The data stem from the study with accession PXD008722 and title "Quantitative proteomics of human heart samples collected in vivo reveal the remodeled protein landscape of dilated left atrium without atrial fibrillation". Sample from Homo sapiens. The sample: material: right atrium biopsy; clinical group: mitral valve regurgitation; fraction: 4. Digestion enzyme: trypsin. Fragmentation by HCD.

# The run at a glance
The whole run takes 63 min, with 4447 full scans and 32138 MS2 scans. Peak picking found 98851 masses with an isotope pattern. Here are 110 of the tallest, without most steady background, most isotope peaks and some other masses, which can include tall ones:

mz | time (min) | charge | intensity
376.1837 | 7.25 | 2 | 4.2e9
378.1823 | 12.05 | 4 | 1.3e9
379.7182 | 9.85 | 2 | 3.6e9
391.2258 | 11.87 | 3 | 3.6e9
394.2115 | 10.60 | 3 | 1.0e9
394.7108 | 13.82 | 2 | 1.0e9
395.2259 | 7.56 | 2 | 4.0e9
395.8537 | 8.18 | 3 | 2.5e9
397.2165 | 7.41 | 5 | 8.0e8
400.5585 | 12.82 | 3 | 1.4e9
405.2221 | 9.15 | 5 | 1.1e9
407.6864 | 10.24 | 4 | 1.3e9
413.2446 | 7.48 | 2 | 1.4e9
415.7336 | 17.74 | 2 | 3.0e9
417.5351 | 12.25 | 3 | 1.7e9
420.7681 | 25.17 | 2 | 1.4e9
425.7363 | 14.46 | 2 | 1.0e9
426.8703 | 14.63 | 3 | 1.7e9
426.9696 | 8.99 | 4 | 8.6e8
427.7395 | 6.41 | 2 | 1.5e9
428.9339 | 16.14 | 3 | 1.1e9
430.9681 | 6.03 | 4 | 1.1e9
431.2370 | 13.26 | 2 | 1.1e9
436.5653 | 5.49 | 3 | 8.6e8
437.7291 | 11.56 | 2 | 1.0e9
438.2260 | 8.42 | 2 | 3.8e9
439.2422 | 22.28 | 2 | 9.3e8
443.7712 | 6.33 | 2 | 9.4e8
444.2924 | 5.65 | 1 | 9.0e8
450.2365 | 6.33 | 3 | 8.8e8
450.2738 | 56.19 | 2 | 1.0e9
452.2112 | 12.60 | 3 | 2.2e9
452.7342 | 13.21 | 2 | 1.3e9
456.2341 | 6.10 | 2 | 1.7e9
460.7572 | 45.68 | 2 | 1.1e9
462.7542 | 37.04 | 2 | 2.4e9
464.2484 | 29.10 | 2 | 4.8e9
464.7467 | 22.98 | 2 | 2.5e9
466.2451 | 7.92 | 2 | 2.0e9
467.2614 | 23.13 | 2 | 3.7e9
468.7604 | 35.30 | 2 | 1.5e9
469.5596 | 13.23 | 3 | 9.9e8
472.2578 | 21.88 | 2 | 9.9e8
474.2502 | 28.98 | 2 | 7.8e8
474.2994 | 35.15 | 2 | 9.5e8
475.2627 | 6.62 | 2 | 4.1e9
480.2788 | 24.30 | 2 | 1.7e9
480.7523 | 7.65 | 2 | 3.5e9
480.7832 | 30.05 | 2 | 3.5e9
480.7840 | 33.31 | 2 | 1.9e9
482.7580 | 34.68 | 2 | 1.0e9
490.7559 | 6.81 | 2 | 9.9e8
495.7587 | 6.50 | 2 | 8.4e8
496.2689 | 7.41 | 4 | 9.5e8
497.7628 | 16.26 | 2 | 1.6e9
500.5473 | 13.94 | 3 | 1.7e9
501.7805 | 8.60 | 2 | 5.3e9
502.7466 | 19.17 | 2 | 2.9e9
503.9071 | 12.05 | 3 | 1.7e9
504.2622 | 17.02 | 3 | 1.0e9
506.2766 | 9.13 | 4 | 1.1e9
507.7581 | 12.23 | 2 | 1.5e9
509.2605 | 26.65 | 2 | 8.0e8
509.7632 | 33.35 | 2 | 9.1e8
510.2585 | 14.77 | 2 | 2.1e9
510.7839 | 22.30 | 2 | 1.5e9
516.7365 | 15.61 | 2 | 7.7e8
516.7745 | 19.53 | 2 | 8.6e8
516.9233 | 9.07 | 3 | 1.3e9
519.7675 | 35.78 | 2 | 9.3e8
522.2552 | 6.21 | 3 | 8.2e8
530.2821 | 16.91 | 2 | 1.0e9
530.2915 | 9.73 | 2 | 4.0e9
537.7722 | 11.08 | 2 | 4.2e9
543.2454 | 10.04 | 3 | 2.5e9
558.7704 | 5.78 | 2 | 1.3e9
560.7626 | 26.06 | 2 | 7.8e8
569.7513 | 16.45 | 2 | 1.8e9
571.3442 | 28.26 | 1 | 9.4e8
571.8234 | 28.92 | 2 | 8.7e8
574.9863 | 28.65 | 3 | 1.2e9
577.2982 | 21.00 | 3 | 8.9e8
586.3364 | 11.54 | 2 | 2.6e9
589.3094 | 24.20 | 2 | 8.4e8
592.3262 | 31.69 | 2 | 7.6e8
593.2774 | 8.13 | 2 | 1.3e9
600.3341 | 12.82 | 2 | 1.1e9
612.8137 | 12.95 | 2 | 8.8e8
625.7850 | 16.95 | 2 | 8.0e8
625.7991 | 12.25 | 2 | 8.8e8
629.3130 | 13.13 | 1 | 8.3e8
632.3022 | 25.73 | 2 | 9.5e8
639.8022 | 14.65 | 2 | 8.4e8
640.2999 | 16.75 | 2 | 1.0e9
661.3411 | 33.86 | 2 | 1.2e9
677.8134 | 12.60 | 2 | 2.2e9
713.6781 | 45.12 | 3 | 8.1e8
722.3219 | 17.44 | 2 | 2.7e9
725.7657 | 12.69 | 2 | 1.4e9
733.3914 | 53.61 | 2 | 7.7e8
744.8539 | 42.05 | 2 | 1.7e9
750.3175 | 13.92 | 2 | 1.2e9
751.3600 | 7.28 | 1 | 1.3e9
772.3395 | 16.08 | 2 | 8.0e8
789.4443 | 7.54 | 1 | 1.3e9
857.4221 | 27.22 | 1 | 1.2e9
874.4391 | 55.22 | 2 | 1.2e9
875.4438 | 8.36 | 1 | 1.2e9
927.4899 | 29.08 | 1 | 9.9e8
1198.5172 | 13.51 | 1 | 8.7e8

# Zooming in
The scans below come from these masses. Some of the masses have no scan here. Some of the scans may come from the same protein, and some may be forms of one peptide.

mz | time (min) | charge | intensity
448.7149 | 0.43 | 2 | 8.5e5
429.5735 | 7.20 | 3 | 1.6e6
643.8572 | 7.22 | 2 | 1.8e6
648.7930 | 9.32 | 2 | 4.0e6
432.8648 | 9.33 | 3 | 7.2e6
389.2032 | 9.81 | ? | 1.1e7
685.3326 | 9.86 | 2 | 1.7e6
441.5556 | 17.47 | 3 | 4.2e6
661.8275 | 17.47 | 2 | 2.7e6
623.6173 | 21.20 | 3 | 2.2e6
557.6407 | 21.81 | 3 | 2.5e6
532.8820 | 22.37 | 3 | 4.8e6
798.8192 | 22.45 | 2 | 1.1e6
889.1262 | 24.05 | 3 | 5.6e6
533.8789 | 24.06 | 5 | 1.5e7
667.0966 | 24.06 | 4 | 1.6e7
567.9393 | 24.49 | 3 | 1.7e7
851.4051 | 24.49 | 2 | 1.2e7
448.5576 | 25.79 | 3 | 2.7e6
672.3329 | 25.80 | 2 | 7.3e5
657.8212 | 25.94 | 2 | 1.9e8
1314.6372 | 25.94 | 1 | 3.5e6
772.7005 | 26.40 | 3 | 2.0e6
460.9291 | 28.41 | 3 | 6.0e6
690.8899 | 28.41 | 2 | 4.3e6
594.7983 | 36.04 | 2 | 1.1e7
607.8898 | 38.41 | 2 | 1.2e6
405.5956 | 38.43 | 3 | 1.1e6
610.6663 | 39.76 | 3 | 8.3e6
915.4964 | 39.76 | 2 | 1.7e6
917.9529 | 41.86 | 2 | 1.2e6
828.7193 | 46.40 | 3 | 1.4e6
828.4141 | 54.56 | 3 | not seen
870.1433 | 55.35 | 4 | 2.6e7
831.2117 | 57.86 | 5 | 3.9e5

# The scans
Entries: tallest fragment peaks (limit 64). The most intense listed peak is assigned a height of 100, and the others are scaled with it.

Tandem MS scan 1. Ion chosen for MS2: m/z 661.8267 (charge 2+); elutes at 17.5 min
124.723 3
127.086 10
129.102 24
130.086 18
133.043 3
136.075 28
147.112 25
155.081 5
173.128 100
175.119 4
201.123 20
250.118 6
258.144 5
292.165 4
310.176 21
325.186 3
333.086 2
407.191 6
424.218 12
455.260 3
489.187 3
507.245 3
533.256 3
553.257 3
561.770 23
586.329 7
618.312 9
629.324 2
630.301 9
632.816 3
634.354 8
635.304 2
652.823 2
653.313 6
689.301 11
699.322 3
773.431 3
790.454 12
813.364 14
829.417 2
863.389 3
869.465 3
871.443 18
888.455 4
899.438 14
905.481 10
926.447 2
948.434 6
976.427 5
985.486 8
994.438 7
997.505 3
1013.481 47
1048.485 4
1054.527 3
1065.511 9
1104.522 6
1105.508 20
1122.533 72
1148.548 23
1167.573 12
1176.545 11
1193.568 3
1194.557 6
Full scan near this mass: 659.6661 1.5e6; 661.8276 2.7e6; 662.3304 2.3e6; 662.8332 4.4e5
Top candidate: SLGC[Carbamidomethyl]DRPINYK
P(correct): 0.99
Could also be: none in contention
Ion assignments:
a2: 173.128
y9: 1122.533
b9: 1013.481
immonium Y: 136.075
y1: 147.112
y1-H2O: 129.102
a10: 1148.548
y9^2: 561.770
y2: 310.176
y9-NH3: 1105.508
b2: 201.123
y1-NH3: 130.086
a8: 871.443
b8: 899.438
y6: 790.454
y3: 424.218
b10: 1176.545
b6: 689.301
y7: 905.481
y10^2: 618.312
y8: 1065.511
a9: 985.486
y5: 634.354
precursor-NH3^2: 653.313
y3-NH3: 407.191
y9-H2O: 1104.522
b3: 258.144
y7-NH3: 888.455
y8-NH3: 1048.485
y2-H2O: 292.165
int. GC[Carbamidomethyl]DR: 489.187
immonium C(cam): 133.043
y9-NH3^2: 553.257
y6-NH3: 773.431
y8^2: 533.256
int. PIN: 325.186
b9^2: 507.245
int. GC[Carbamidomethyl]D: 333.086
precursor-H2O^2: 652.823

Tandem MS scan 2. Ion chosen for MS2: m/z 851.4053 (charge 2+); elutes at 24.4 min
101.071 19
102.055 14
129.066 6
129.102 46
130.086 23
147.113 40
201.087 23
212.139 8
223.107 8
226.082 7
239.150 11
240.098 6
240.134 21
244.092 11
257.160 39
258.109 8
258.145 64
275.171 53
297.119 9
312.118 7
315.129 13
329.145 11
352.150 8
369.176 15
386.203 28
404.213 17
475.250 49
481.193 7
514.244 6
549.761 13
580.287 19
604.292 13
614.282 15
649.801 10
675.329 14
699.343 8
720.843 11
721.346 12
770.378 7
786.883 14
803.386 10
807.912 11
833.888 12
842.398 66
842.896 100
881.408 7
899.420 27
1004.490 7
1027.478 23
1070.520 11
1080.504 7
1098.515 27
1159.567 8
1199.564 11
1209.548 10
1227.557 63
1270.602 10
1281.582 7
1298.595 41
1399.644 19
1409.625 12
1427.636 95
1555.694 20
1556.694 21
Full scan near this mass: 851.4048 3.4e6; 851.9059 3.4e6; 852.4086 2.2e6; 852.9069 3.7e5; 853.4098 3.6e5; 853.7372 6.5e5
Top candidate: ENALDRAEQAEAEQK
P(correct): 0.99
Could also be: none in contention
Ion assignments:
precursor-NH3^2: 842.896
b13: 1427.636
precursor-H2O^2: 842.398
y2-NH3: 258.145
b11: 1227.557
y2: 275.171
y4: 475.250
y1-H2O: 129.102
b12: 1298.595
y1: 147.113
y2-H2O: 257.160
y3-H2O: 386.203
b10: 1098.515
b8: 899.420
b9: 1027.478
y1-NH3: 130.086
int. AE: 201.087
b14+i: 1556.694
b14: 1555.694
y10^2: 580.287
a13: 1399.644
immonium Q: 101.071
y3: 404.213
b11^2: 614.282
a1: 102.055
y6: 675.329
y14^2: 786.883
y5: 604.292
b3: 315.129
b10^2: 549.761
y13-NH3^2: 721.346
b13-H2O: 1409.625
a11: 1199.564
b2: 244.092
int. AEQ: 329.145
a10: 1070.520
b11-H2O: 1209.548
a12: 1270.602
b12^2: 649.801
y7: 803.386
b3-H2O: 297.119
b6: 699.343
y10: 1159.567
int. EQ: 258.109
b7: 770.378
b2-H2O: 226.082
b8-H2O: 881.408
b10-H2O: 1080.504
b9^2: 514.244
int. EQ-H2O: 240.098

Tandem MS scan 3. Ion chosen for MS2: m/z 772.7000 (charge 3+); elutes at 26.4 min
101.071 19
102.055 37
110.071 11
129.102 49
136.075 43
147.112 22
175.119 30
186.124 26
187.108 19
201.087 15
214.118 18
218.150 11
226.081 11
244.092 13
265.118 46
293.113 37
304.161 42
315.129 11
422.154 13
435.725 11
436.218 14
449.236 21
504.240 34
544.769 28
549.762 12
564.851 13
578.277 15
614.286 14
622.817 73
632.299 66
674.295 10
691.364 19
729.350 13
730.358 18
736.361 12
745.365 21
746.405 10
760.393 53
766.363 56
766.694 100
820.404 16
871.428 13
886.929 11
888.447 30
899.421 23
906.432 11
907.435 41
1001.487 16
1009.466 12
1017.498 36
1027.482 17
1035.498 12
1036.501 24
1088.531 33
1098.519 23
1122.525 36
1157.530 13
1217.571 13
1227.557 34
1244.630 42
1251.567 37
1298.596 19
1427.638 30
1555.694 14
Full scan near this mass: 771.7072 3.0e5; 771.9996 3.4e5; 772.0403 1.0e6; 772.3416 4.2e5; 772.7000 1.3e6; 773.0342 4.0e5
Top candidate: ENALDRAEQAEAEQKQAEER isolated at M+1
P(correct): 0.99
Could also be: none in contention
Ion assignments:
precursor-NH3^3: 766.694
y5: 632.299
precursor-H2O^3: 766.363
y6: 760.393
y2: 304.161
a1: 102.055
y8: 1017.498
b11: 1227.557
y4: 504.240
y9: 1088.531
y7: 888.447
y1: 175.119
b13: 1427.638
y9^2: 544.769
y18^2: 1036.501
b8: 899.421
b10: 1098.519
b12: 1298.596
immonium Q: 101.071
b9: 1027.482
int. AE: 201.087
y7-NH3^2: 436.218
b11^2: 614.286
b14: 1555.694
y19^3: 729.350
y7-NH3: 871.428
b2: 244.092
y10: 1217.571
b10^2: 549.762
b9-H2O: 1009.466
b3: 315.129
y7-H2O^2: 435.725
y15^2: 886.929
b16^2: 906.432
b2-H2O: 226.081

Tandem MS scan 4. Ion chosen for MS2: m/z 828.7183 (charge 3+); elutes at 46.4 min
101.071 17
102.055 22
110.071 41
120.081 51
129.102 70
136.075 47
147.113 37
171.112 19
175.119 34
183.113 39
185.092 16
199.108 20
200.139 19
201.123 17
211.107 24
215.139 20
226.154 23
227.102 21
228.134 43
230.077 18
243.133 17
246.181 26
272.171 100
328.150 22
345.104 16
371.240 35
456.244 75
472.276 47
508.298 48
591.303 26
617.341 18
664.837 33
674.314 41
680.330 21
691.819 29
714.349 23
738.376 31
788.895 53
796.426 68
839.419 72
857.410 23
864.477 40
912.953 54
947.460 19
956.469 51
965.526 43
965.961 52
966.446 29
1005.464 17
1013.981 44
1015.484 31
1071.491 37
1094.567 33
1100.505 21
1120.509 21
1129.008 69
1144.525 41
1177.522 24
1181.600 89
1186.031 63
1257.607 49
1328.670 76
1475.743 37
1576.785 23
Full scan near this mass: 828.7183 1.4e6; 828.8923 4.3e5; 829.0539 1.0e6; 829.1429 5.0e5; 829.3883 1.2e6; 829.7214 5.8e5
Top candidate: INDDDSFTTFFSETGNGKHVPR
P(correct): 0.99
Could also be: none in contention
Ion assignments:
y2: 272.171
y11: 1181.600
y12: 1328.670
y15^2: 839.419
y20^2: 1129.008
y21^2: 1186.031
y16^2: 912.953
y14^2: 788.895
y17^2: 956.469
immonium F: 120.081
y4: 508.298
y18^2: 1013.981
b2: 228.134
y9: 965.526
immonium H: 110.071
y8: 864.477
y13: 1475.743
y19^2: 1071.491
y3: 371.240
y1: 175.119
y10: 1094.567
y12^2: 664.837
y13^2: 738.376
y11^2: 591.303
b2-NH3: 211.107
y21-NH3^2: 1177.522
y14: 1576.785
immonium E: 102.055
a2: 200.139
y17-H2O^2: 947.460
int. ND: 230.077
y18-NH3^2: 1005.464
int. NDD: 345.104

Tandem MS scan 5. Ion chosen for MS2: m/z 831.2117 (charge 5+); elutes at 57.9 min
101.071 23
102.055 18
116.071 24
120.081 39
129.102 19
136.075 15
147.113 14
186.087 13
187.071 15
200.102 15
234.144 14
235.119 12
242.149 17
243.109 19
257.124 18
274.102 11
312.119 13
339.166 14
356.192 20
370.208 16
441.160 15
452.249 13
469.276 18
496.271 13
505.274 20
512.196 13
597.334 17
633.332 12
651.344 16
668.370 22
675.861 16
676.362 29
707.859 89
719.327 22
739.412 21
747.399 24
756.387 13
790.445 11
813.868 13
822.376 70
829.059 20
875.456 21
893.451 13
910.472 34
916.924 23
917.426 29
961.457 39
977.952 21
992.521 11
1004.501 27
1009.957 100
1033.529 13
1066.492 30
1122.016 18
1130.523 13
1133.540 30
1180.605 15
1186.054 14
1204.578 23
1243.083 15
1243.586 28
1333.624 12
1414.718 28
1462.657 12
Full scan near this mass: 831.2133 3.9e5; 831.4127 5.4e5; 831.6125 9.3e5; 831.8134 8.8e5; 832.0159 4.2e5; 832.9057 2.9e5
Top candidate: QNLLQAAGNVGQASGELLQQIGESDTDPHFQDALM[Oxidation]QLAK
P(correct): 0.90
Could also be: none in contention
Ion assignments:
y18^2: 1009.957
y12^2: 707.859
immonium F: 120.081
b9: 910.472
y19^2: 1066.492
y16^2+i: 917.426
y12: 1414.718
y16^2: 916.924
a1: 101.071
b6: 668.370
b7: 739.412
y18-CH4SO^2: 977.952
b3: 356.192
b2: 243.109
y1-H2O: 129.102
b4: 469.276
y20-NH3^2: 1122.016
int. QQ: 257.124
immonium E: 102.055
b5: 597.334
int. LQ: 242.149
int. LQQ: 370.208
b6-NH3: 651.344
y12-CH4SO^2: 675.861
y10: 1180.605
int. QA: 200.102
int. GE: 187.071
y1: 147.113
b3-NH3: 339.166
y21-NH3^2: 1186.054
b9-NH3: 893.451
y20^2: 1130.523
int. GQ: 186.087
y9: 1033.529
b4-NH3: 452.249
int. PH: 235.119
y7: 790.445
int. SGE: 274.102
b10-NH3: 992.521

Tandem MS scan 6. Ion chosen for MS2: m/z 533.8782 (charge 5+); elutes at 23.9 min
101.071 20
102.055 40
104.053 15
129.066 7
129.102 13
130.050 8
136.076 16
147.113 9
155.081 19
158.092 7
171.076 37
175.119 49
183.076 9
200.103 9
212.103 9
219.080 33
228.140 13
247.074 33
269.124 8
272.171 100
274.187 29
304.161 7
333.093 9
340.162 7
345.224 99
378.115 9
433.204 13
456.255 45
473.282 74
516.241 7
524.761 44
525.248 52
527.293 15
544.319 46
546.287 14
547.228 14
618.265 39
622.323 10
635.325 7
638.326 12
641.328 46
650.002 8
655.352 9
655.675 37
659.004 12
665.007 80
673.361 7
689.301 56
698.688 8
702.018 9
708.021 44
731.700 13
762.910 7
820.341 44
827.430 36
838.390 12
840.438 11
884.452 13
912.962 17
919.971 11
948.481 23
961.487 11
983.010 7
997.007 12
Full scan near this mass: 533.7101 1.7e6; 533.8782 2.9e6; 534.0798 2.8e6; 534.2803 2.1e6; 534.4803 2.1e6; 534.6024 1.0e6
Top candidate: MTSPSRRPIPC[Carbamidomethyl]KLEPGGGAEAQAVR
P(correct): 0.90
Could also be: none in contention
Ion assignments:
y3: 345.224
b19^3: 665.007
y4: 473.282
y1: 175.119
b18^3: 641.328
y5: 544.319
y4-NH3: 456.255
b20^3: 708.021
immonium E: 102.055
b14^2: 827.430
y2: 274.187
immonium Q: 101.071
int. PG: 155.081
immonium M: 104.053
y5-NH3: 527.293
b21^3: 731.700
b19^2: 997.007
b18^2: 961.487
y9-H2O: 840.438
b17^3: 622.323
int. PGG: 212.103
y6-H2O: 655.352
int. AQ: 200.103
int. PGGG: 269.124
b13^2: 762.910
int. PGGGA: 340.162
int. GA: 129.066
y6: 673.361
y1-NH3: 158.092

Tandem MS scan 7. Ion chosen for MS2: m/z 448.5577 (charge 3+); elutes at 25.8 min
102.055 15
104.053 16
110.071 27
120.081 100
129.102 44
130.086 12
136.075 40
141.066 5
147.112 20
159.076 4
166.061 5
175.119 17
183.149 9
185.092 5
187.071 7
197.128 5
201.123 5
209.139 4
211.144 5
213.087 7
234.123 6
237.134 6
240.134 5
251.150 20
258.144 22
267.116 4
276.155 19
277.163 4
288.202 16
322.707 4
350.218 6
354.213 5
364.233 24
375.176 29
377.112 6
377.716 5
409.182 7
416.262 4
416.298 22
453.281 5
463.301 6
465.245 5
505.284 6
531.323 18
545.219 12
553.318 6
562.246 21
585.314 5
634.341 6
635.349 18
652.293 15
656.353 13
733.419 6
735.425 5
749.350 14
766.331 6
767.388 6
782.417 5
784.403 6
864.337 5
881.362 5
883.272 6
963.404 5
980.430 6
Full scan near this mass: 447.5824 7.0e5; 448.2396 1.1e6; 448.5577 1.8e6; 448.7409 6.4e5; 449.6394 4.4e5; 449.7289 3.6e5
Top candidate: ILHVN[Deamidated]GFNGDEK
P(correct): 0.95
Could also be: none in contention
Ion assignments:
immonium F: 120.081
y1-H2O: 129.102
immonium H: 110.071
b3: 364.233
y2-H2O: 258.144
y5: 562.246
int. LH: 251.150
y1: 147.112
y2: 276.155
b6: 635.349
immonium E: 102.055
y5-NH3: 545.219
y1-NH3: 130.086
int. HVN[Deamidated]G: 409.182
int. LHV: 350.218
b4: 463.301
y7: 766.331
int. HV: 237.134
y9: 980.430
y8: 881.362
y8-NH3: 864.337
b7: 782.417
int. LHVN[Deamidated]: 465.245
y9-NH3: 963.404
int. HV-CO: 209.139

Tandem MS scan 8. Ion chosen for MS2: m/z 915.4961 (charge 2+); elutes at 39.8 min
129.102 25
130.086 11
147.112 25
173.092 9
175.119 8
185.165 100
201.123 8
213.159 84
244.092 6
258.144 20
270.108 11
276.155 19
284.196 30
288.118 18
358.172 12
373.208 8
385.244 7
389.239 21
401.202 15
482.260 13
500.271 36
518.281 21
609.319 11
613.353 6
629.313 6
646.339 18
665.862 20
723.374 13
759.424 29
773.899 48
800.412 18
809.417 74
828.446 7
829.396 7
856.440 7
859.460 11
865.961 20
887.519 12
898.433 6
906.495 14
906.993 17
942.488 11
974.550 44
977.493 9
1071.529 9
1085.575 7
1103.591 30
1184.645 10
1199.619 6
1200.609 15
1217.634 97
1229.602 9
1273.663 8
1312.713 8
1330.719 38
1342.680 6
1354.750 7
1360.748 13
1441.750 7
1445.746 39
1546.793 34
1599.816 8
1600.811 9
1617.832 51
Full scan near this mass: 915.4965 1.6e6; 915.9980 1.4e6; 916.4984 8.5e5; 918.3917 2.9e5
Top candidate: VIATDINESKLQELEK
P(correct): 0.99
Could also be: none in contention
Ion assignments:
a2: 185.165
y10: 1217.634
b2: 213.159
y14^2: 809.417
y14: 1617.832
y13^2: 773.899
y8: 974.550
y12: 1445.746
y11: 1330.719
b5: 500.271
y13: 1546.793
b3: 284.196
y9: 1103.591
y6: 759.424
y1: 147.112
y1-H2O: 129.102
y4: 518.281
y3: 389.239
y11^2: 665.862
y2-H2O: 258.144
y15^2: 865.961
y2: 276.155
y5: 646.339
y14-H2O^2: 800.412
int. ATD: 288.118
precursor-H2O^2+i: 906.993
int. IATD: 401.202
y10-NH3: 1200.609
precursor-H2O^2: 906.495
y12^2: 723.374
b5-H2O: 482.260
y7: 887.519
y10^2: 609.319
int. ATD-H2O: 270.108
y1-NH3: 130.086
b11: 1184.645
y14-NH3: 1600.811
int. AT: 173.092
y14-H2O: 1599.816
b12: 1312.713
a8: 828.446
b4: 385.244
b8: 856.440
y9-H2O: 1085.575
b13: 1441.750
y10-H2O: 1199.619
int. NE: 244.092
y5-NH3: 629.313
b6: 613.353

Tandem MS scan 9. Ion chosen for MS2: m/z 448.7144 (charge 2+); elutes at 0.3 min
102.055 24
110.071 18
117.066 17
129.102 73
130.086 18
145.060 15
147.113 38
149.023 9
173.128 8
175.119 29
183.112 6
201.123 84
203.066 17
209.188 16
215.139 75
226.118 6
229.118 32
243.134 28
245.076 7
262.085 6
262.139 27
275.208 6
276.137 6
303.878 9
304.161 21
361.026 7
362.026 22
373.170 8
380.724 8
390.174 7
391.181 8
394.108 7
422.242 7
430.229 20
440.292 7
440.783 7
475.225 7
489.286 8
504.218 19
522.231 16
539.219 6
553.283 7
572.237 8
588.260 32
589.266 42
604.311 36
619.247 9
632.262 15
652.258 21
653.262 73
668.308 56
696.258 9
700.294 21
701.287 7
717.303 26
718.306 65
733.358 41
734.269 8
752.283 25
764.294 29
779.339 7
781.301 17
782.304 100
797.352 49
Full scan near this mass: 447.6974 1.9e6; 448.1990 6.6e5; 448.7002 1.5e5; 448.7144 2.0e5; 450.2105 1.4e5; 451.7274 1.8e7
Top candidate: VEDMM[Oxidation]KK
P(correct): 0.95
Could also be: VEDM[Oxidation]MKK, 0.05
The fragments leave the site open.
Ion assignments (top candidate):
a2: 201.123
y1-H2O: 129.102
y5: 668.308
y6: 797.352
y6-CH4SO: 733.358
y1: 147.113
y5-CH4SO: 604.311
b2: 229.118
immonium E: 102.055
y1-NH3: 130.086
y4-CH4SO: 489.286
y6-H2O^2: 390.174
y3: 422.242
y4: 553.283
y6-H2O: 779.339
int. DMM[Oxidation]: 394.108
y2: 275.208

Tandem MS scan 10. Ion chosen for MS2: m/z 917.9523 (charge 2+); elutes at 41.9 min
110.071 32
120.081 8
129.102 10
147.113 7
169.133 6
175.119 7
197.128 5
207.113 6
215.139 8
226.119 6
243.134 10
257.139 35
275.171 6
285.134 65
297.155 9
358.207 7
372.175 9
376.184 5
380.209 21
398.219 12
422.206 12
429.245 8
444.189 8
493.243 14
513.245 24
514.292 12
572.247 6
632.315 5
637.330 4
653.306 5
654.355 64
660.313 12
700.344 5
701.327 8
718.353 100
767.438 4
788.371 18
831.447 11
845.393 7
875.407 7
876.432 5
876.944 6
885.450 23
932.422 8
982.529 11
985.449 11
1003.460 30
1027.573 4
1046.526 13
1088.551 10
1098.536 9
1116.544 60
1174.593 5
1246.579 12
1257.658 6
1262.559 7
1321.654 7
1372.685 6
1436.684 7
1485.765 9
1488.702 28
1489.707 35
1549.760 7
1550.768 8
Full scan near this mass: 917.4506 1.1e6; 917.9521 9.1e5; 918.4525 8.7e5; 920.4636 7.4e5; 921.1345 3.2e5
Top candidate: HFLDFQGSAIPQAM[Oxidation]QK isolated at M+1
P(correct): 0.99
Could also be: none in contention
Ion assignments:
y6: 718.353
b2: 285.134
y6-CH4SO: 654.355
b10: 1116.544
a2: 257.139
immonium H: 110.071
b9: 1003.460
b4: 513.245
y8-NH3: 885.450
b3-H2O: 380.209
b6: 788.371
y4: 493.243
y10: 1046.526
y3: 422.206
b3: 398.219
b5: 660.313
y10-CH4SO: 982.529
b9-H2O: 985.449
a10: 1088.551
y1-H2O: 129.102
y14-CH4SO: 1485.765
int. PQA: 297.155
b10-H2O: 1098.536
b8: 932.422
y6-NH3: 701.327
y4-CH4SO: 429.245
y14+i: 1550.768
immonium F: 120.081
int. PQAM[Oxidation]: 444.189
y14: 1549.760
y12: 1321.654
y1: 147.113
y3-CH4SO: 358.207
b7: 845.393
y13: 1436.684
y2: 275.171
int. PQ: 226.119
int. PQAM[Oxidation]Q: 572.247
y12-CH4SO: 1257.658
y13-CH4SO: 1372.685
a5: 632.315
int. FLD: 376.184
y11: 1174.593
y7-CH4SO: 767.438

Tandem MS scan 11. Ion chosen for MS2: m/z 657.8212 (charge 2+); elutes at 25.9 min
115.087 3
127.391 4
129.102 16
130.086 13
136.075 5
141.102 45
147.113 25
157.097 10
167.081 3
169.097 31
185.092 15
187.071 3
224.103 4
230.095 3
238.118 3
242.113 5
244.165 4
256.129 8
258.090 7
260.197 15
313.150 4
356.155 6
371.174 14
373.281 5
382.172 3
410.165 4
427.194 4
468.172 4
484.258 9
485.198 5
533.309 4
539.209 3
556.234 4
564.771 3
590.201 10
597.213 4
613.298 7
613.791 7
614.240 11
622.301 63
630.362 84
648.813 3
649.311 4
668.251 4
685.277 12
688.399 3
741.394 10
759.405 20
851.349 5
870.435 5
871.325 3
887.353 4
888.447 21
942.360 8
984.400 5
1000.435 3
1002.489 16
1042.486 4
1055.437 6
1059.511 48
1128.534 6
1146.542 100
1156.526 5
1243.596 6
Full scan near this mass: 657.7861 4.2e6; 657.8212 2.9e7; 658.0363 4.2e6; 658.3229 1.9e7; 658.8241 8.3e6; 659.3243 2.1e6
Top candidate: APSGNEEPC[Carbamidomethyl]LLK
P(correct): 0.99
Could also be: none in contention
Ion assignments:
y10: 1146.542
y5: 630.362
y11^2: 622.301
y9: 1059.511
a2: 141.102
b2: 169.097
y1: 147.113
y7: 888.447
y6: 759.405
y1-H2O: 129.102
y8: 1002.489
y2: 260.197
int. PS: 185.092
int. PC[Carbamidomethyl]L: 371.174
y1-NH3: 130.086
b7: 685.277
int. PSGNEE: 614.240
int. PS-CO: 157.097
y6-H2O: 741.394
int. PC[Carbamidomethyl]LL: 484.258
b9: 942.360
b3: 256.129
y11-H2O^2: 613.298
y11-NH3^2: 613.791
int. PC[Carbamidomethyl]: 258.090
b10: 1055.437
int. PSGN: 356.155
y10-H2O: 1128.534
y11: 1243.596
y3: 373.281
y7-H2O: 870.435
int. PSGNE: 485.198
int. PSG: 242.113
y4: 533.309
b6: 556.234
int. PSG-H2O: 224.103
b7-NH3: 668.251
b5-NH3: 410.165
b5: 427.194
precursor-NH3^2: 649.311
y9-NH3: 1042.486
b4: 313.150
precursor-H2O^2: 648.813
int. PS-H2O: 167.081
y10-H2O^2: 564.771
b6-NH3: 539.209
b3-H2O: 238.118
int. PC[Carbamidomethyl]-CO: 230.095

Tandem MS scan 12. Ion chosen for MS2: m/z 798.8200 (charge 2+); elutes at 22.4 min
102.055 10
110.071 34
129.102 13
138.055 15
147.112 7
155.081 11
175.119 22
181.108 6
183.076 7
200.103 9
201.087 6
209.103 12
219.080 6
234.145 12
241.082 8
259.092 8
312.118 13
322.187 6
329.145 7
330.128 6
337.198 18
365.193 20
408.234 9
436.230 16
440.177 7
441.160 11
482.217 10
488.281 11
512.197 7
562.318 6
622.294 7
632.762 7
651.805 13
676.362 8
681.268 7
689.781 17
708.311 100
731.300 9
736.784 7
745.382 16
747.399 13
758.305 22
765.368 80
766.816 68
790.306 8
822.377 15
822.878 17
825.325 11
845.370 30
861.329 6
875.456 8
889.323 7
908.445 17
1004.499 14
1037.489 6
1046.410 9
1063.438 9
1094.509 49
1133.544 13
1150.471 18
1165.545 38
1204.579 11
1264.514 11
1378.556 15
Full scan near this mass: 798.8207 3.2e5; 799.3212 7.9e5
Top candidate: AM[Oxidation]NNSW[Dioxidation]HPEC[Carbamidomethyl]FR
P(correct): 0.90
Could also be: none in contention
Ion assignments:
y5: 708.311
precursor-CH4SO^2: 766.816
immonium H: 110.071
y6: 845.370
y1: 175.119
y8: 1150.471
y10^2: 689.781
y10: 1378.556
b7-CH4SO: 825.325
y9: 1264.514
b2-CH4SO: 155.081
y3: 482.217
immonium E: 102.055
y7: 1063.438
y7-NH3: 1046.410
precursor-NH3^2: 790.306
b7: 889.323
y10-NH3^2: 681.268
y9^2: 632.762
b2: 219.080
a7: 861.329
y2: 322.187

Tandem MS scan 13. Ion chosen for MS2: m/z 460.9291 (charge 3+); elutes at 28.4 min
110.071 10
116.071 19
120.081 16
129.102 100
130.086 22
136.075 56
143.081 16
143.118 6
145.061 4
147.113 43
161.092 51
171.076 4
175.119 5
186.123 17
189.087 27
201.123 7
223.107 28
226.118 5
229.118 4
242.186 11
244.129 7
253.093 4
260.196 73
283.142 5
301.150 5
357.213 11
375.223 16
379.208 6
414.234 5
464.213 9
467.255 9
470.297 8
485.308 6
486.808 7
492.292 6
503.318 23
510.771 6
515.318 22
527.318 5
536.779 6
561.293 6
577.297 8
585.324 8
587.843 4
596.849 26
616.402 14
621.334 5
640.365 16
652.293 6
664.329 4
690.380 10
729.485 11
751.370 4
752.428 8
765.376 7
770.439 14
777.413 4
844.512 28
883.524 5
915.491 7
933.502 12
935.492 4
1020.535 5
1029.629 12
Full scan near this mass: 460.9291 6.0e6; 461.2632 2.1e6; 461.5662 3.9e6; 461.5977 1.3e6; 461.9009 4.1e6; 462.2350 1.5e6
Top candidate: TSYGKDLIKDLK
P(correct): 0.99
Could also be: none in contention
Ion assignments:
y1-H2O: 129.102
y2: 260.196
immonium Y: 136.075
a2: 161.092
y1: 147.113
y7: 844.512
b2: 189.087
y10^2: 596.849
y4: 503.318
y1-NH3: 130.086
y9^2: 515.318
int. GK: 186.123
y3: 375.223
y11^2: 640.365
y5: 616.402
y9: 1029.629
y2-H2O: 242.186
y6: 729.485
y3-H2O: 357.213
int. YGKD: 464.213
int. KDLI: 470.297
b7: 765.376
int. KD: 244.129
int. DL-CO: 201.123
y8^2: 486.808
b10^2: 561.293
y4-H2O: 485.308
b6: 652.293
int. GKD: 301.150
int. GKDL: 414.234
int. DL: 229.118
b2-H2O: 171.076
y10-H2O^2: 587.843
Further peaks fit a co-eluting peptide: FYHDAKEIFGR (3+, m/z 461.57): y1 175.119, y3 379.208, y4 492.292, y5 621.334, y8 935.492

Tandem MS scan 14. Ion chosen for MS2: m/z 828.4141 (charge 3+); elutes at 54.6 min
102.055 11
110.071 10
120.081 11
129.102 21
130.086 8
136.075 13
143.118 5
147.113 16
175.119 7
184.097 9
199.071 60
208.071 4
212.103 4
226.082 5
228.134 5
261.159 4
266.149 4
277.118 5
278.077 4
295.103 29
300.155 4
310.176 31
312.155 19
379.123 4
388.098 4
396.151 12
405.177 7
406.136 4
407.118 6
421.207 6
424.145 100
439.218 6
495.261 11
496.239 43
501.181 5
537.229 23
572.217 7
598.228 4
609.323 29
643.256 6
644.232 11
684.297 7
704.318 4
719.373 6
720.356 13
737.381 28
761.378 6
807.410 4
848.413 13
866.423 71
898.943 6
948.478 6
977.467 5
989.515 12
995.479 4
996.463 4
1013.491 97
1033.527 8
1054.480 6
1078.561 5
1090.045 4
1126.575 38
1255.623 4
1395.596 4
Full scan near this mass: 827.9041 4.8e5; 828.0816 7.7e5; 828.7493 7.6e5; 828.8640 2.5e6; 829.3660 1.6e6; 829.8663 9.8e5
Top candidate: unknown

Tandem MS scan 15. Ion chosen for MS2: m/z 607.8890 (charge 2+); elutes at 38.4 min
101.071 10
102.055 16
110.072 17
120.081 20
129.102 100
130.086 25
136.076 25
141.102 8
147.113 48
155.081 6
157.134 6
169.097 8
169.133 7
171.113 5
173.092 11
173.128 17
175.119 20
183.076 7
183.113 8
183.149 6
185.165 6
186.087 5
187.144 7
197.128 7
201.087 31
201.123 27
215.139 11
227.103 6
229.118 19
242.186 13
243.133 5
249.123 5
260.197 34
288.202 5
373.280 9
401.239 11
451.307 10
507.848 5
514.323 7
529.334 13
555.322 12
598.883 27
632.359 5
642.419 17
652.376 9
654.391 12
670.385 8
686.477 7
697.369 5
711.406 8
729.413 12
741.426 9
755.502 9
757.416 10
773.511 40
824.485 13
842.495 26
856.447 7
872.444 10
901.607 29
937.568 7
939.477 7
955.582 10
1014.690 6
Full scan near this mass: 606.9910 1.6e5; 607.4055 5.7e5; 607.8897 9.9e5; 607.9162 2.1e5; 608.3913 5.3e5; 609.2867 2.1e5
Top candidate: EAIKSSLIILK
P(correct): 0.99
Could also be: none in contention
Ion assignments:
y1-H2O: 129.102
y1: 147.113
y7: 773.511
y2: 260.197
b2: 201.087
y8: 901.607
precursor-H2O^2: 598.883
int. SL: 201.123
b8: 842.495
y1-NH3: 130.086
int. SL-CO: 173.128
a1: 102.055
y2-H2O: 242.186
b8-H2O: 824.485
b7: 729.413
a2: 173.092
int. SSLI: 401.239
b9: 955.582
y8^2: 451.307
y7-H2O: 755.502
y3: 373.280
b7-H2O: 711.406
int. SL-H2O: 183.113
b2-H2O: 183.076
b9-H2O: 937.568
y6: 686.477
y9: 1014.690
y9^2: 507.848

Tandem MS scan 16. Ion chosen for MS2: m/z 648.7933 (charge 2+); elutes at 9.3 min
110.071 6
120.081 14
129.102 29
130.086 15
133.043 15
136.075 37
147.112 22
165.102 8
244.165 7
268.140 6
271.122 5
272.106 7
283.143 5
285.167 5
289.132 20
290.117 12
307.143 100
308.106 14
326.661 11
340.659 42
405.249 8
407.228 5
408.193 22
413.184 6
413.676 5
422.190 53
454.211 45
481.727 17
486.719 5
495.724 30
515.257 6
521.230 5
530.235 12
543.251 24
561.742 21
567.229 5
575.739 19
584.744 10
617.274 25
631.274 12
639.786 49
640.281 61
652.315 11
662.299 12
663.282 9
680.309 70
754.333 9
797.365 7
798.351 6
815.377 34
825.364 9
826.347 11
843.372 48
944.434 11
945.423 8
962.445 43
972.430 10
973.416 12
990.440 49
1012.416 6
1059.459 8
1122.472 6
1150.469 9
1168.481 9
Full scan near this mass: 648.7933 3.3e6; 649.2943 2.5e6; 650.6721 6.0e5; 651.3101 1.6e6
Top candidate: QREEHYFC[Carbamidomethyl]K
P(correct): 0.99
Could also be: none in contention
Ion assignments:
y2: 307.143
b5: 680.309
precursor-NH3^2: 640.281
b6^2: 422.190
b7: 990.440
precursor-H2O^2: 639.786
b6: 843.372
y3: 454.211
a7: 962.445
b5^2: 340.659
immonium Y: 136.075
a6: 815.377
b7^2: 495.724
y1-H2O: 129.102
y4: 617.274
b4: 543.251
y1: 147.112
y2-H2O: 289.132
b8^2: 575.739
y1-NH3: 130.086
immonium C(cam): 133.043
int. FC[Carbamidomethyl]: 308.106
immonium F: 120.081
b7-NH3: 973.416
y2-NH3: 290.117
b5-H2O: 662.299
a5: 652.315
b6-NH3: 826.347
b7-H2O: 972.430
b6-H2O: 825.364
b8: 1150.469
y5: 754.333
b5-NH3: 663.282
a8: 1122.472
b6-H2O^2: 413.184
b2-NH3: 268.140
immonium H: 110.071
a4: 515.257
y7: 1012.416
b6-NH3^2: 413.676
b7-H2O^2: 486.719
b2: 285.167
b8-NH3^2: 567.229

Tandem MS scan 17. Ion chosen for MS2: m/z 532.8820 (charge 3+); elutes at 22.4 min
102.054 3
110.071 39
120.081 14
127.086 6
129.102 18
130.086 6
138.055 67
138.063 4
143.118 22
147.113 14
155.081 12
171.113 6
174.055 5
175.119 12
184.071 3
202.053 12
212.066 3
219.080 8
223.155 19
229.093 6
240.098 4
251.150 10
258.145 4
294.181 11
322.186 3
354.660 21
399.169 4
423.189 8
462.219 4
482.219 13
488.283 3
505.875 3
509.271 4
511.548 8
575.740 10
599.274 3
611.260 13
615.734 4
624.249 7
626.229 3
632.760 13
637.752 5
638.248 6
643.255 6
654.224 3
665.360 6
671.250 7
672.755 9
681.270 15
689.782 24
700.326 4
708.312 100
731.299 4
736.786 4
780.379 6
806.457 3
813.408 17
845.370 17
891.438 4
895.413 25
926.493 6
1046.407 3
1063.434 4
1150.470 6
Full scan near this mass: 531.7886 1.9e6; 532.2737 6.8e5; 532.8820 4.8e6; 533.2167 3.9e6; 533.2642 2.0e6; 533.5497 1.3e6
Same neutral mass as scan 12, at another charge and at about the same time. The peaks in common include that scan's y2, y3, y5, y6, y7, y8, y9^2 and y10^2.
Top candidate: AM[Oxidation]NNSW[Dioxidation]HPEC[Carbamidomethyl]FR
P(correct): 0.90
Could also be: none in contention
Ion assignments:
y5: 708.312
immonium H: 110.071
y10^2: 689.782
y5^2: 354.660
y6: 845.370
y10-NH3^2: 681.270
immonium F: 120.081
y4: 611.260
y9^2: 632.760
y3: 482.219
y1: 175.119
b2-CH4SO: 155.081
y8^2: 575.740
b2: 219.080
y6^2: 423.189
precursor-CH4SO^3: 511.548
y9-NH3^2: 624.249
int. NN: 229.093
y8: 1150.470
y7: 1063.434
immonium E: 102.054
y2: 322.186
y7-NH3: 1046.407

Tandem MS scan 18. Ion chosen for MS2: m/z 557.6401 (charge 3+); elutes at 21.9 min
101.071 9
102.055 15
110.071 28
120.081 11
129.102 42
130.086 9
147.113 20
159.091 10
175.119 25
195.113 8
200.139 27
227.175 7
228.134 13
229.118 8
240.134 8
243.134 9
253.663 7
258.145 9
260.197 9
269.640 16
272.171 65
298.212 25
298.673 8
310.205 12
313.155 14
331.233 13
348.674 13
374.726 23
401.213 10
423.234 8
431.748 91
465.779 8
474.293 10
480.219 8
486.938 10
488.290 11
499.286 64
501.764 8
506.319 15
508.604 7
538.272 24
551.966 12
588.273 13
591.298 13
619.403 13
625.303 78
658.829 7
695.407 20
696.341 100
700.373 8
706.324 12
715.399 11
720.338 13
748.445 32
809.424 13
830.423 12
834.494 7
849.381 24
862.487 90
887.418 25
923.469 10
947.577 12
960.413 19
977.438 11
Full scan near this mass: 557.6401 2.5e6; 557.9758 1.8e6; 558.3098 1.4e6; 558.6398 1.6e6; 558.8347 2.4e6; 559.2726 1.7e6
Top candidate: HRVILENIASHEPR
P(correct): 0.99
Could also be: none in contention
Ion assignments:
y6: 696.341
b7^2: 431.748
b7: 862.487
y5: 625.303
y2: 272.171
b6: 748.445
immonium H: 110.071
int. NI-CO: 200.139
y1: 175.119
y4: 538.272
b6^2: 374.726
y4^2: 269.640
b4: 506.319
immonium E: 102.055
y5^2: 313.155
b5: 619.403
y7: 809.424
y6^2: 348.674
int. NI: 228.134
precursor-NH3^3: 551.966
b5^2: 310.205
b8^2: 488.290
y8: 923.469
y3: 401.213
int. LE: 243.134
b12^2: 700.373
b7-NH3^2: 423.234
a7: 834.494
int. IL: 227.175
b4^2: 253.663
Further peaks fit a co-eluting peptide: KEAVAPVQEESDLEK (3+, m/z 557.95): y1 147.113, b2 258.145, b5 499.286, y5 591.298, b7 695.407, y6 720.338, y7 849.381, y8 977.438

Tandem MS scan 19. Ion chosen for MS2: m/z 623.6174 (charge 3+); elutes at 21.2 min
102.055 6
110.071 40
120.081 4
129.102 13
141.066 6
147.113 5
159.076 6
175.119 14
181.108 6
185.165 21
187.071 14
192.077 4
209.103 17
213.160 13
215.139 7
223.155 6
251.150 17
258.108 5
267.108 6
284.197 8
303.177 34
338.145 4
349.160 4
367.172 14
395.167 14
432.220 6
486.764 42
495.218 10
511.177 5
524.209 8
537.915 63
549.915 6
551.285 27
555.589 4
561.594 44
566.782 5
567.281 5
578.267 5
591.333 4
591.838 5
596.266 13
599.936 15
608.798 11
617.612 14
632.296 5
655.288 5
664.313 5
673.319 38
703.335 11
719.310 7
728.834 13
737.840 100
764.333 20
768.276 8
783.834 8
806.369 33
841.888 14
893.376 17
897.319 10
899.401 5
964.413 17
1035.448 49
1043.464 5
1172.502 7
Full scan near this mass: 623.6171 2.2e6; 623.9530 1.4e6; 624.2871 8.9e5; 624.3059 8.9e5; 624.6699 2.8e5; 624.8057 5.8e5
Top candidate: ADAHEEDELRAAEEQR
P(correct): 0.99
Could also be: none in contention
Ion assignments:
y12^2: 737.840
y13^3: 537.915
y14^3: 561.594
y8^2: 486.764
immonium H: 110.071
y11^2: 673.319
y2: 303.177
y13^2: 806.369
y9^2: 551.285
int. AH: 209.103
y15^3: 599.936
y1: 175.119
b4: 395.167
y14^2: 841.888
a4: 367.172
b2: 187.071
precursor-H2O^3: 617.612
y12-H2O^2: 728.834
y6: 703.335
y10^2: 608.798
b8: 897.319
b5: 524.209
b14^2: 783.834
b7: 768.276
b13^2: 719.310
immonium E: 102.055
y3: 432.220
int. HE: 267.108
int. AH-CO: 181.108
a2: 159.076
y5: 632.296
int. HEED: 511.177
y11-H2O^2: 664.313
y15^2: 899.401
b3: 258.108
int. AHE: 338.145

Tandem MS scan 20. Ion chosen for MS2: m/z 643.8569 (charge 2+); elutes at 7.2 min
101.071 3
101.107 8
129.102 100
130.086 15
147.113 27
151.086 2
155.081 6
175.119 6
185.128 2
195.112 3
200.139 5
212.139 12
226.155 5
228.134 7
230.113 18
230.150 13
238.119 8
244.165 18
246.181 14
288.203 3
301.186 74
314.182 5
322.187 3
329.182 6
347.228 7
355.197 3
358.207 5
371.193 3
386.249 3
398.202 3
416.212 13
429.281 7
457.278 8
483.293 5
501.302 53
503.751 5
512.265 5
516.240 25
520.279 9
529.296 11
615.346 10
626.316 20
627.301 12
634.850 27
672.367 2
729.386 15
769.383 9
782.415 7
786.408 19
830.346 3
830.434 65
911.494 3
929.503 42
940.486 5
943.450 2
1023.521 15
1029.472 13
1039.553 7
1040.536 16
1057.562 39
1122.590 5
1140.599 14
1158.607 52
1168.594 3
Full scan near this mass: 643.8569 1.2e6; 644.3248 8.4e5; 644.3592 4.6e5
Top candidate: KTQVTNNPGTVK
P(correct): 0.99
Could also be: none in contention
Ion assignments:
y1-H2O: 129.102
y8: 830.434
y5: 501.302
y11: 1158.607
y9: 929.503
y10: 1057.562
precursor-H2O^2: 634.850
y1: 147.113
b7: 786.408
int. TQ: 230.113
y10-NH3: 1040.536
y1-NH3: 130.086
y7: 729.386
b10-H2O: 1023.521
b11: 1140.599
y2: 246.181
b2: 230.150
b2-H2O: 212.139
y6: 615.346
b7-NH3: 769.383
y10-H2O^2: 520.279
a1: 101.107
b4: 457.278
int. QV: 228.134
y3: 347.228
y10-H2O: 1039.553
a4: 429.281
int. TQV: 329.182
int. PG: 155.081
y5-H2O: 483.293
b9: 940.486
b11-H2O: 1122.590
b3: 358.207
b10-H2O^2: 512.265
int. QV-CO: 200.139
immonium Q: 101.071
y9-H2O: 911.494
int. PGTV: 355.197
b6: 672.367

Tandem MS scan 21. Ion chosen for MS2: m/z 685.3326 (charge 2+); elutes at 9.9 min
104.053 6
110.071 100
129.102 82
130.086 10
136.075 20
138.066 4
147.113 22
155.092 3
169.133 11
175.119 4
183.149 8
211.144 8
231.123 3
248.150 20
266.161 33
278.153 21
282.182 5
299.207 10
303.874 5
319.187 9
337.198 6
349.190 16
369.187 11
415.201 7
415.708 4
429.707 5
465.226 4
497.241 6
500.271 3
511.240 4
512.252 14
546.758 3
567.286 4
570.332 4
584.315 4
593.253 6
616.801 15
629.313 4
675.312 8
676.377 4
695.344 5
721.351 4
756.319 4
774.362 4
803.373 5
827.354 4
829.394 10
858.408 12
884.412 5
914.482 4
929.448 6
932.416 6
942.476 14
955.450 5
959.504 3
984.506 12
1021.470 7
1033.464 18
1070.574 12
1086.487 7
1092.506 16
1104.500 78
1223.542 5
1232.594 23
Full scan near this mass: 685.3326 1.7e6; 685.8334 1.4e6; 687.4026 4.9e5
Top candidate: HKATEQYYAMK
P(correct): 0.99
Could also be: none in contention
Ion assignments:
immonium H: 110.071
y1-H2O: 129.102
y9: 1104.500
b2: 266.161
y10: 1232.594
y1: 147.113
y2: 278.153
b2-H2O: 248.150
immonium Y: 136.075
y8: 1033.464
b9: 1092.506
y3: 349.190
y10^2: 616.801
y4: 512.252
b7: 858.408
y1-NH3: 130.086
b3-H2O: 319.187
y5: 675.312
b8: 1021.470
y9-H2O: 1086.487
immonium M: 104.053
y7: 932.416
b3: 337.198
y6: 803.373
b10: 1223.542
b7^2: 429.707
b6: 695.344
b8^2: 511.240
b5: 567.286
b9^2: 546.758

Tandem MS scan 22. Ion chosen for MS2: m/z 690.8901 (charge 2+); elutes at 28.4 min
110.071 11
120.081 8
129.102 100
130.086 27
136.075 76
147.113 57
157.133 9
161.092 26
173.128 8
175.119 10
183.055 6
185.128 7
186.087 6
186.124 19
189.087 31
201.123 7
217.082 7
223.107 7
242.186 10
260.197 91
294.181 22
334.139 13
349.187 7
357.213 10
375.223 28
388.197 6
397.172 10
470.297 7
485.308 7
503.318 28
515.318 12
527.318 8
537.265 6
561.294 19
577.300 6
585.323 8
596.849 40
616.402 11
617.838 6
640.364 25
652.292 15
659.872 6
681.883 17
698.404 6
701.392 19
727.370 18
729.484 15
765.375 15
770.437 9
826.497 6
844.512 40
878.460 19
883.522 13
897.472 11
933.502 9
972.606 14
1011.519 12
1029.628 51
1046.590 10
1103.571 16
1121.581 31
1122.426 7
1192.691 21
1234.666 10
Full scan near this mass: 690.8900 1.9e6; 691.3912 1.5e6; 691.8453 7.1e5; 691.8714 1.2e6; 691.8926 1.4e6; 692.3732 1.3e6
The same neutral mass as scan 13, at another charge and at about the same time. Shared peaks include that scan's y4, y5, y6, y7, y9, y9^2, y10^2 and y11^2.
Top candidate: TSYGKDLIKDLK
P(correct): 0.99
Could also be: none in contention
Ion assignments:
y1-H2O: 129.102
y2: 260.197
immonium Y: 136.075
y1: 147.113
y9: 1029.628
y10^2: 596.849
y7: 844.512
b2: 189.087
b10: 1121.581
y4: 503.318
y3: 375.223
y1-NH3: 130.086
a2: 161.092
y11^2: 640.364
y10: 1192.691
b10^2: 561.294
b8: 878.460
int. GK: 186.124
precursor-H2O^2: 681.883
b10-H2O: 1103.571
b6: 652.292
b7: 765.375
y6: 729.484
y8: 972.606
b3-H2O: 334.139
y9^2: 515.318
y5: 616.402
b11: 1234.666
y3-H2O: 357.213
y2-H2O: 242.186
y4-H2O: 485.308
int. KDLI: 470.297
int. YGK: 349.187
b11^2: 617.838
y7-H2O: 826.497
b5: 537.265

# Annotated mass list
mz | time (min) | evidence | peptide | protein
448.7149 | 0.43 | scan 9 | VEDMM[Oxidation]KK (site uncertain) | EEF2
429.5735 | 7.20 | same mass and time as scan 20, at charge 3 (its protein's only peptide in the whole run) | KTQVTNNPGTVK | PDLIM5 (rests on one peptide)
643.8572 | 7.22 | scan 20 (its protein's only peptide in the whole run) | KTQVTNNPGTVK | PDLIM5 (rests on one peptide)
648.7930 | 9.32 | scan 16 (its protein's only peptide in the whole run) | QREEHYFC[Carbamidomethyl]K | MACROD1 (rests on one peptide)
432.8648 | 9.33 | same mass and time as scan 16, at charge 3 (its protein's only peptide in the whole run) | QREEHYFC[Carbamidomethyl]K | MACROD1 (rests on one peptide)
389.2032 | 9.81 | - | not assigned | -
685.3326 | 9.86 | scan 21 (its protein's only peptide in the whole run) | HKATEQYYAMK | PRKACB (rests on one peptide)
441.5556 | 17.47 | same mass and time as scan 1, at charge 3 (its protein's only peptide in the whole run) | SLGC[Carbamidomethyl]DRPINYK | PTGR3 (rests on one peptide)
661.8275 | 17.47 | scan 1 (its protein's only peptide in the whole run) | SLGC[Carbamidomethyl]DRPINYK | PTGR3 (rests on one peptide)
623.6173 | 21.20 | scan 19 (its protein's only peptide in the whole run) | ADAHEEDELRAAEEQR | CCDC93 (rests on one peptide)
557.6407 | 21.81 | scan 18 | HRVILENIASHEPR | SPTA1
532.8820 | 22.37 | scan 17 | AM[Oxidation]NNSW[Dioxidation]HPEC[Carbamidomethyl]FR | LIMS1 (or a close relative)
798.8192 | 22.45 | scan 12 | AM[Oxidation]NNSW[Dioxidation]HPEC[Carbamidomethyl]FR | LIMS1 (or a close relative)
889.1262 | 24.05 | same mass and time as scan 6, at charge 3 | MTSPSRRPIPC[Carbamidomethyl]KLEPGGGAEAQAVR | FLNC
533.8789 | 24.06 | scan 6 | MTSPSRRPIPC[Carbamidomethyl]KLEPGGGAEAQAVR | FLNC
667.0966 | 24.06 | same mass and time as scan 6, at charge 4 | MTSPSRRPIPC[Carbamidomethyl]KLEPGGGAEAQAVR | FLNC
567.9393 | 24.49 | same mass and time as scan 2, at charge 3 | ENALDRAEQAEAEQK | TPM3
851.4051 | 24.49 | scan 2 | ENALDRAEQAEAEQK | TPM3
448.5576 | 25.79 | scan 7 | ILHVN[Deamidated]GFNGDEK | a variant or close relative of GNAS
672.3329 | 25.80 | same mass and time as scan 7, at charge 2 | ILHVN[Deamidated]GFNGDEK | a variant or close relative of GNAS
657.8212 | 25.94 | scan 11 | APSGNEEPC[Carbamidomethyl]LLK | FLNC
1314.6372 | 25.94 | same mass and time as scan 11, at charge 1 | APSGNEEPC[Carbamidomethyl]LLK | FLNC
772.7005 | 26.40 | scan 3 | ENALDRAEQAEAEQKQAEER isolated at M+1 | TPM3
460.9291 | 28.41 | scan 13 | TSYGKDLIKDLK | ANXA7
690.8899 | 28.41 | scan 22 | TSYGKDLIKDLK | ANXA7
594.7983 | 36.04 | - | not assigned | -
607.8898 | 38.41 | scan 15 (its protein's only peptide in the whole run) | EAIKSSLIILK | PSMA5 (rests on one peptide)
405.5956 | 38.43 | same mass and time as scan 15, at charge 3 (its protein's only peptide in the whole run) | EAIKSSLIILK | PSMA5 (rests on one peptide)
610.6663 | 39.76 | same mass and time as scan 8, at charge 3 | VIATDINESKLQELEK | BDH2
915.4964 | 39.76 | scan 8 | VIATDINESKLQELEK | BDH2
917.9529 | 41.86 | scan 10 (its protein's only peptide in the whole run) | HFLDFQGSAIPQAM[Oxidation]QK isolated at M+1 | PTGR3 (rests on one peptide)
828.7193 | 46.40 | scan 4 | INDDDSFTTFFSETGNGKHVPR | TUBA8
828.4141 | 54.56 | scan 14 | not assigned | -
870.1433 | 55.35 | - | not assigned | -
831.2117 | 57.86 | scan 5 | QNLLQAAGNVGQASGELLQQIGESDTDPHFQDALM[Oxidation]QLAK | TLN1

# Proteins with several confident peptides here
- Scans 1 and 10: 2 peptides of Prostaglandin reductase 3 (PTGR3, Q8N4Q0). These scans cover residues 20-35 and 215-225 of its 377 residues.
- Scans 2 and 3: 2 peptides of Tropomyosin alpha-3 chain (TPM3, P06753). These scans cover residues 17-36 of its 285 residues.
- Scans 6 and 11: 2 peptides of Filamin-C (FLNC, Q14315). These scans cover residues 1003-1027 and 1983-1994 of its 2725 residues.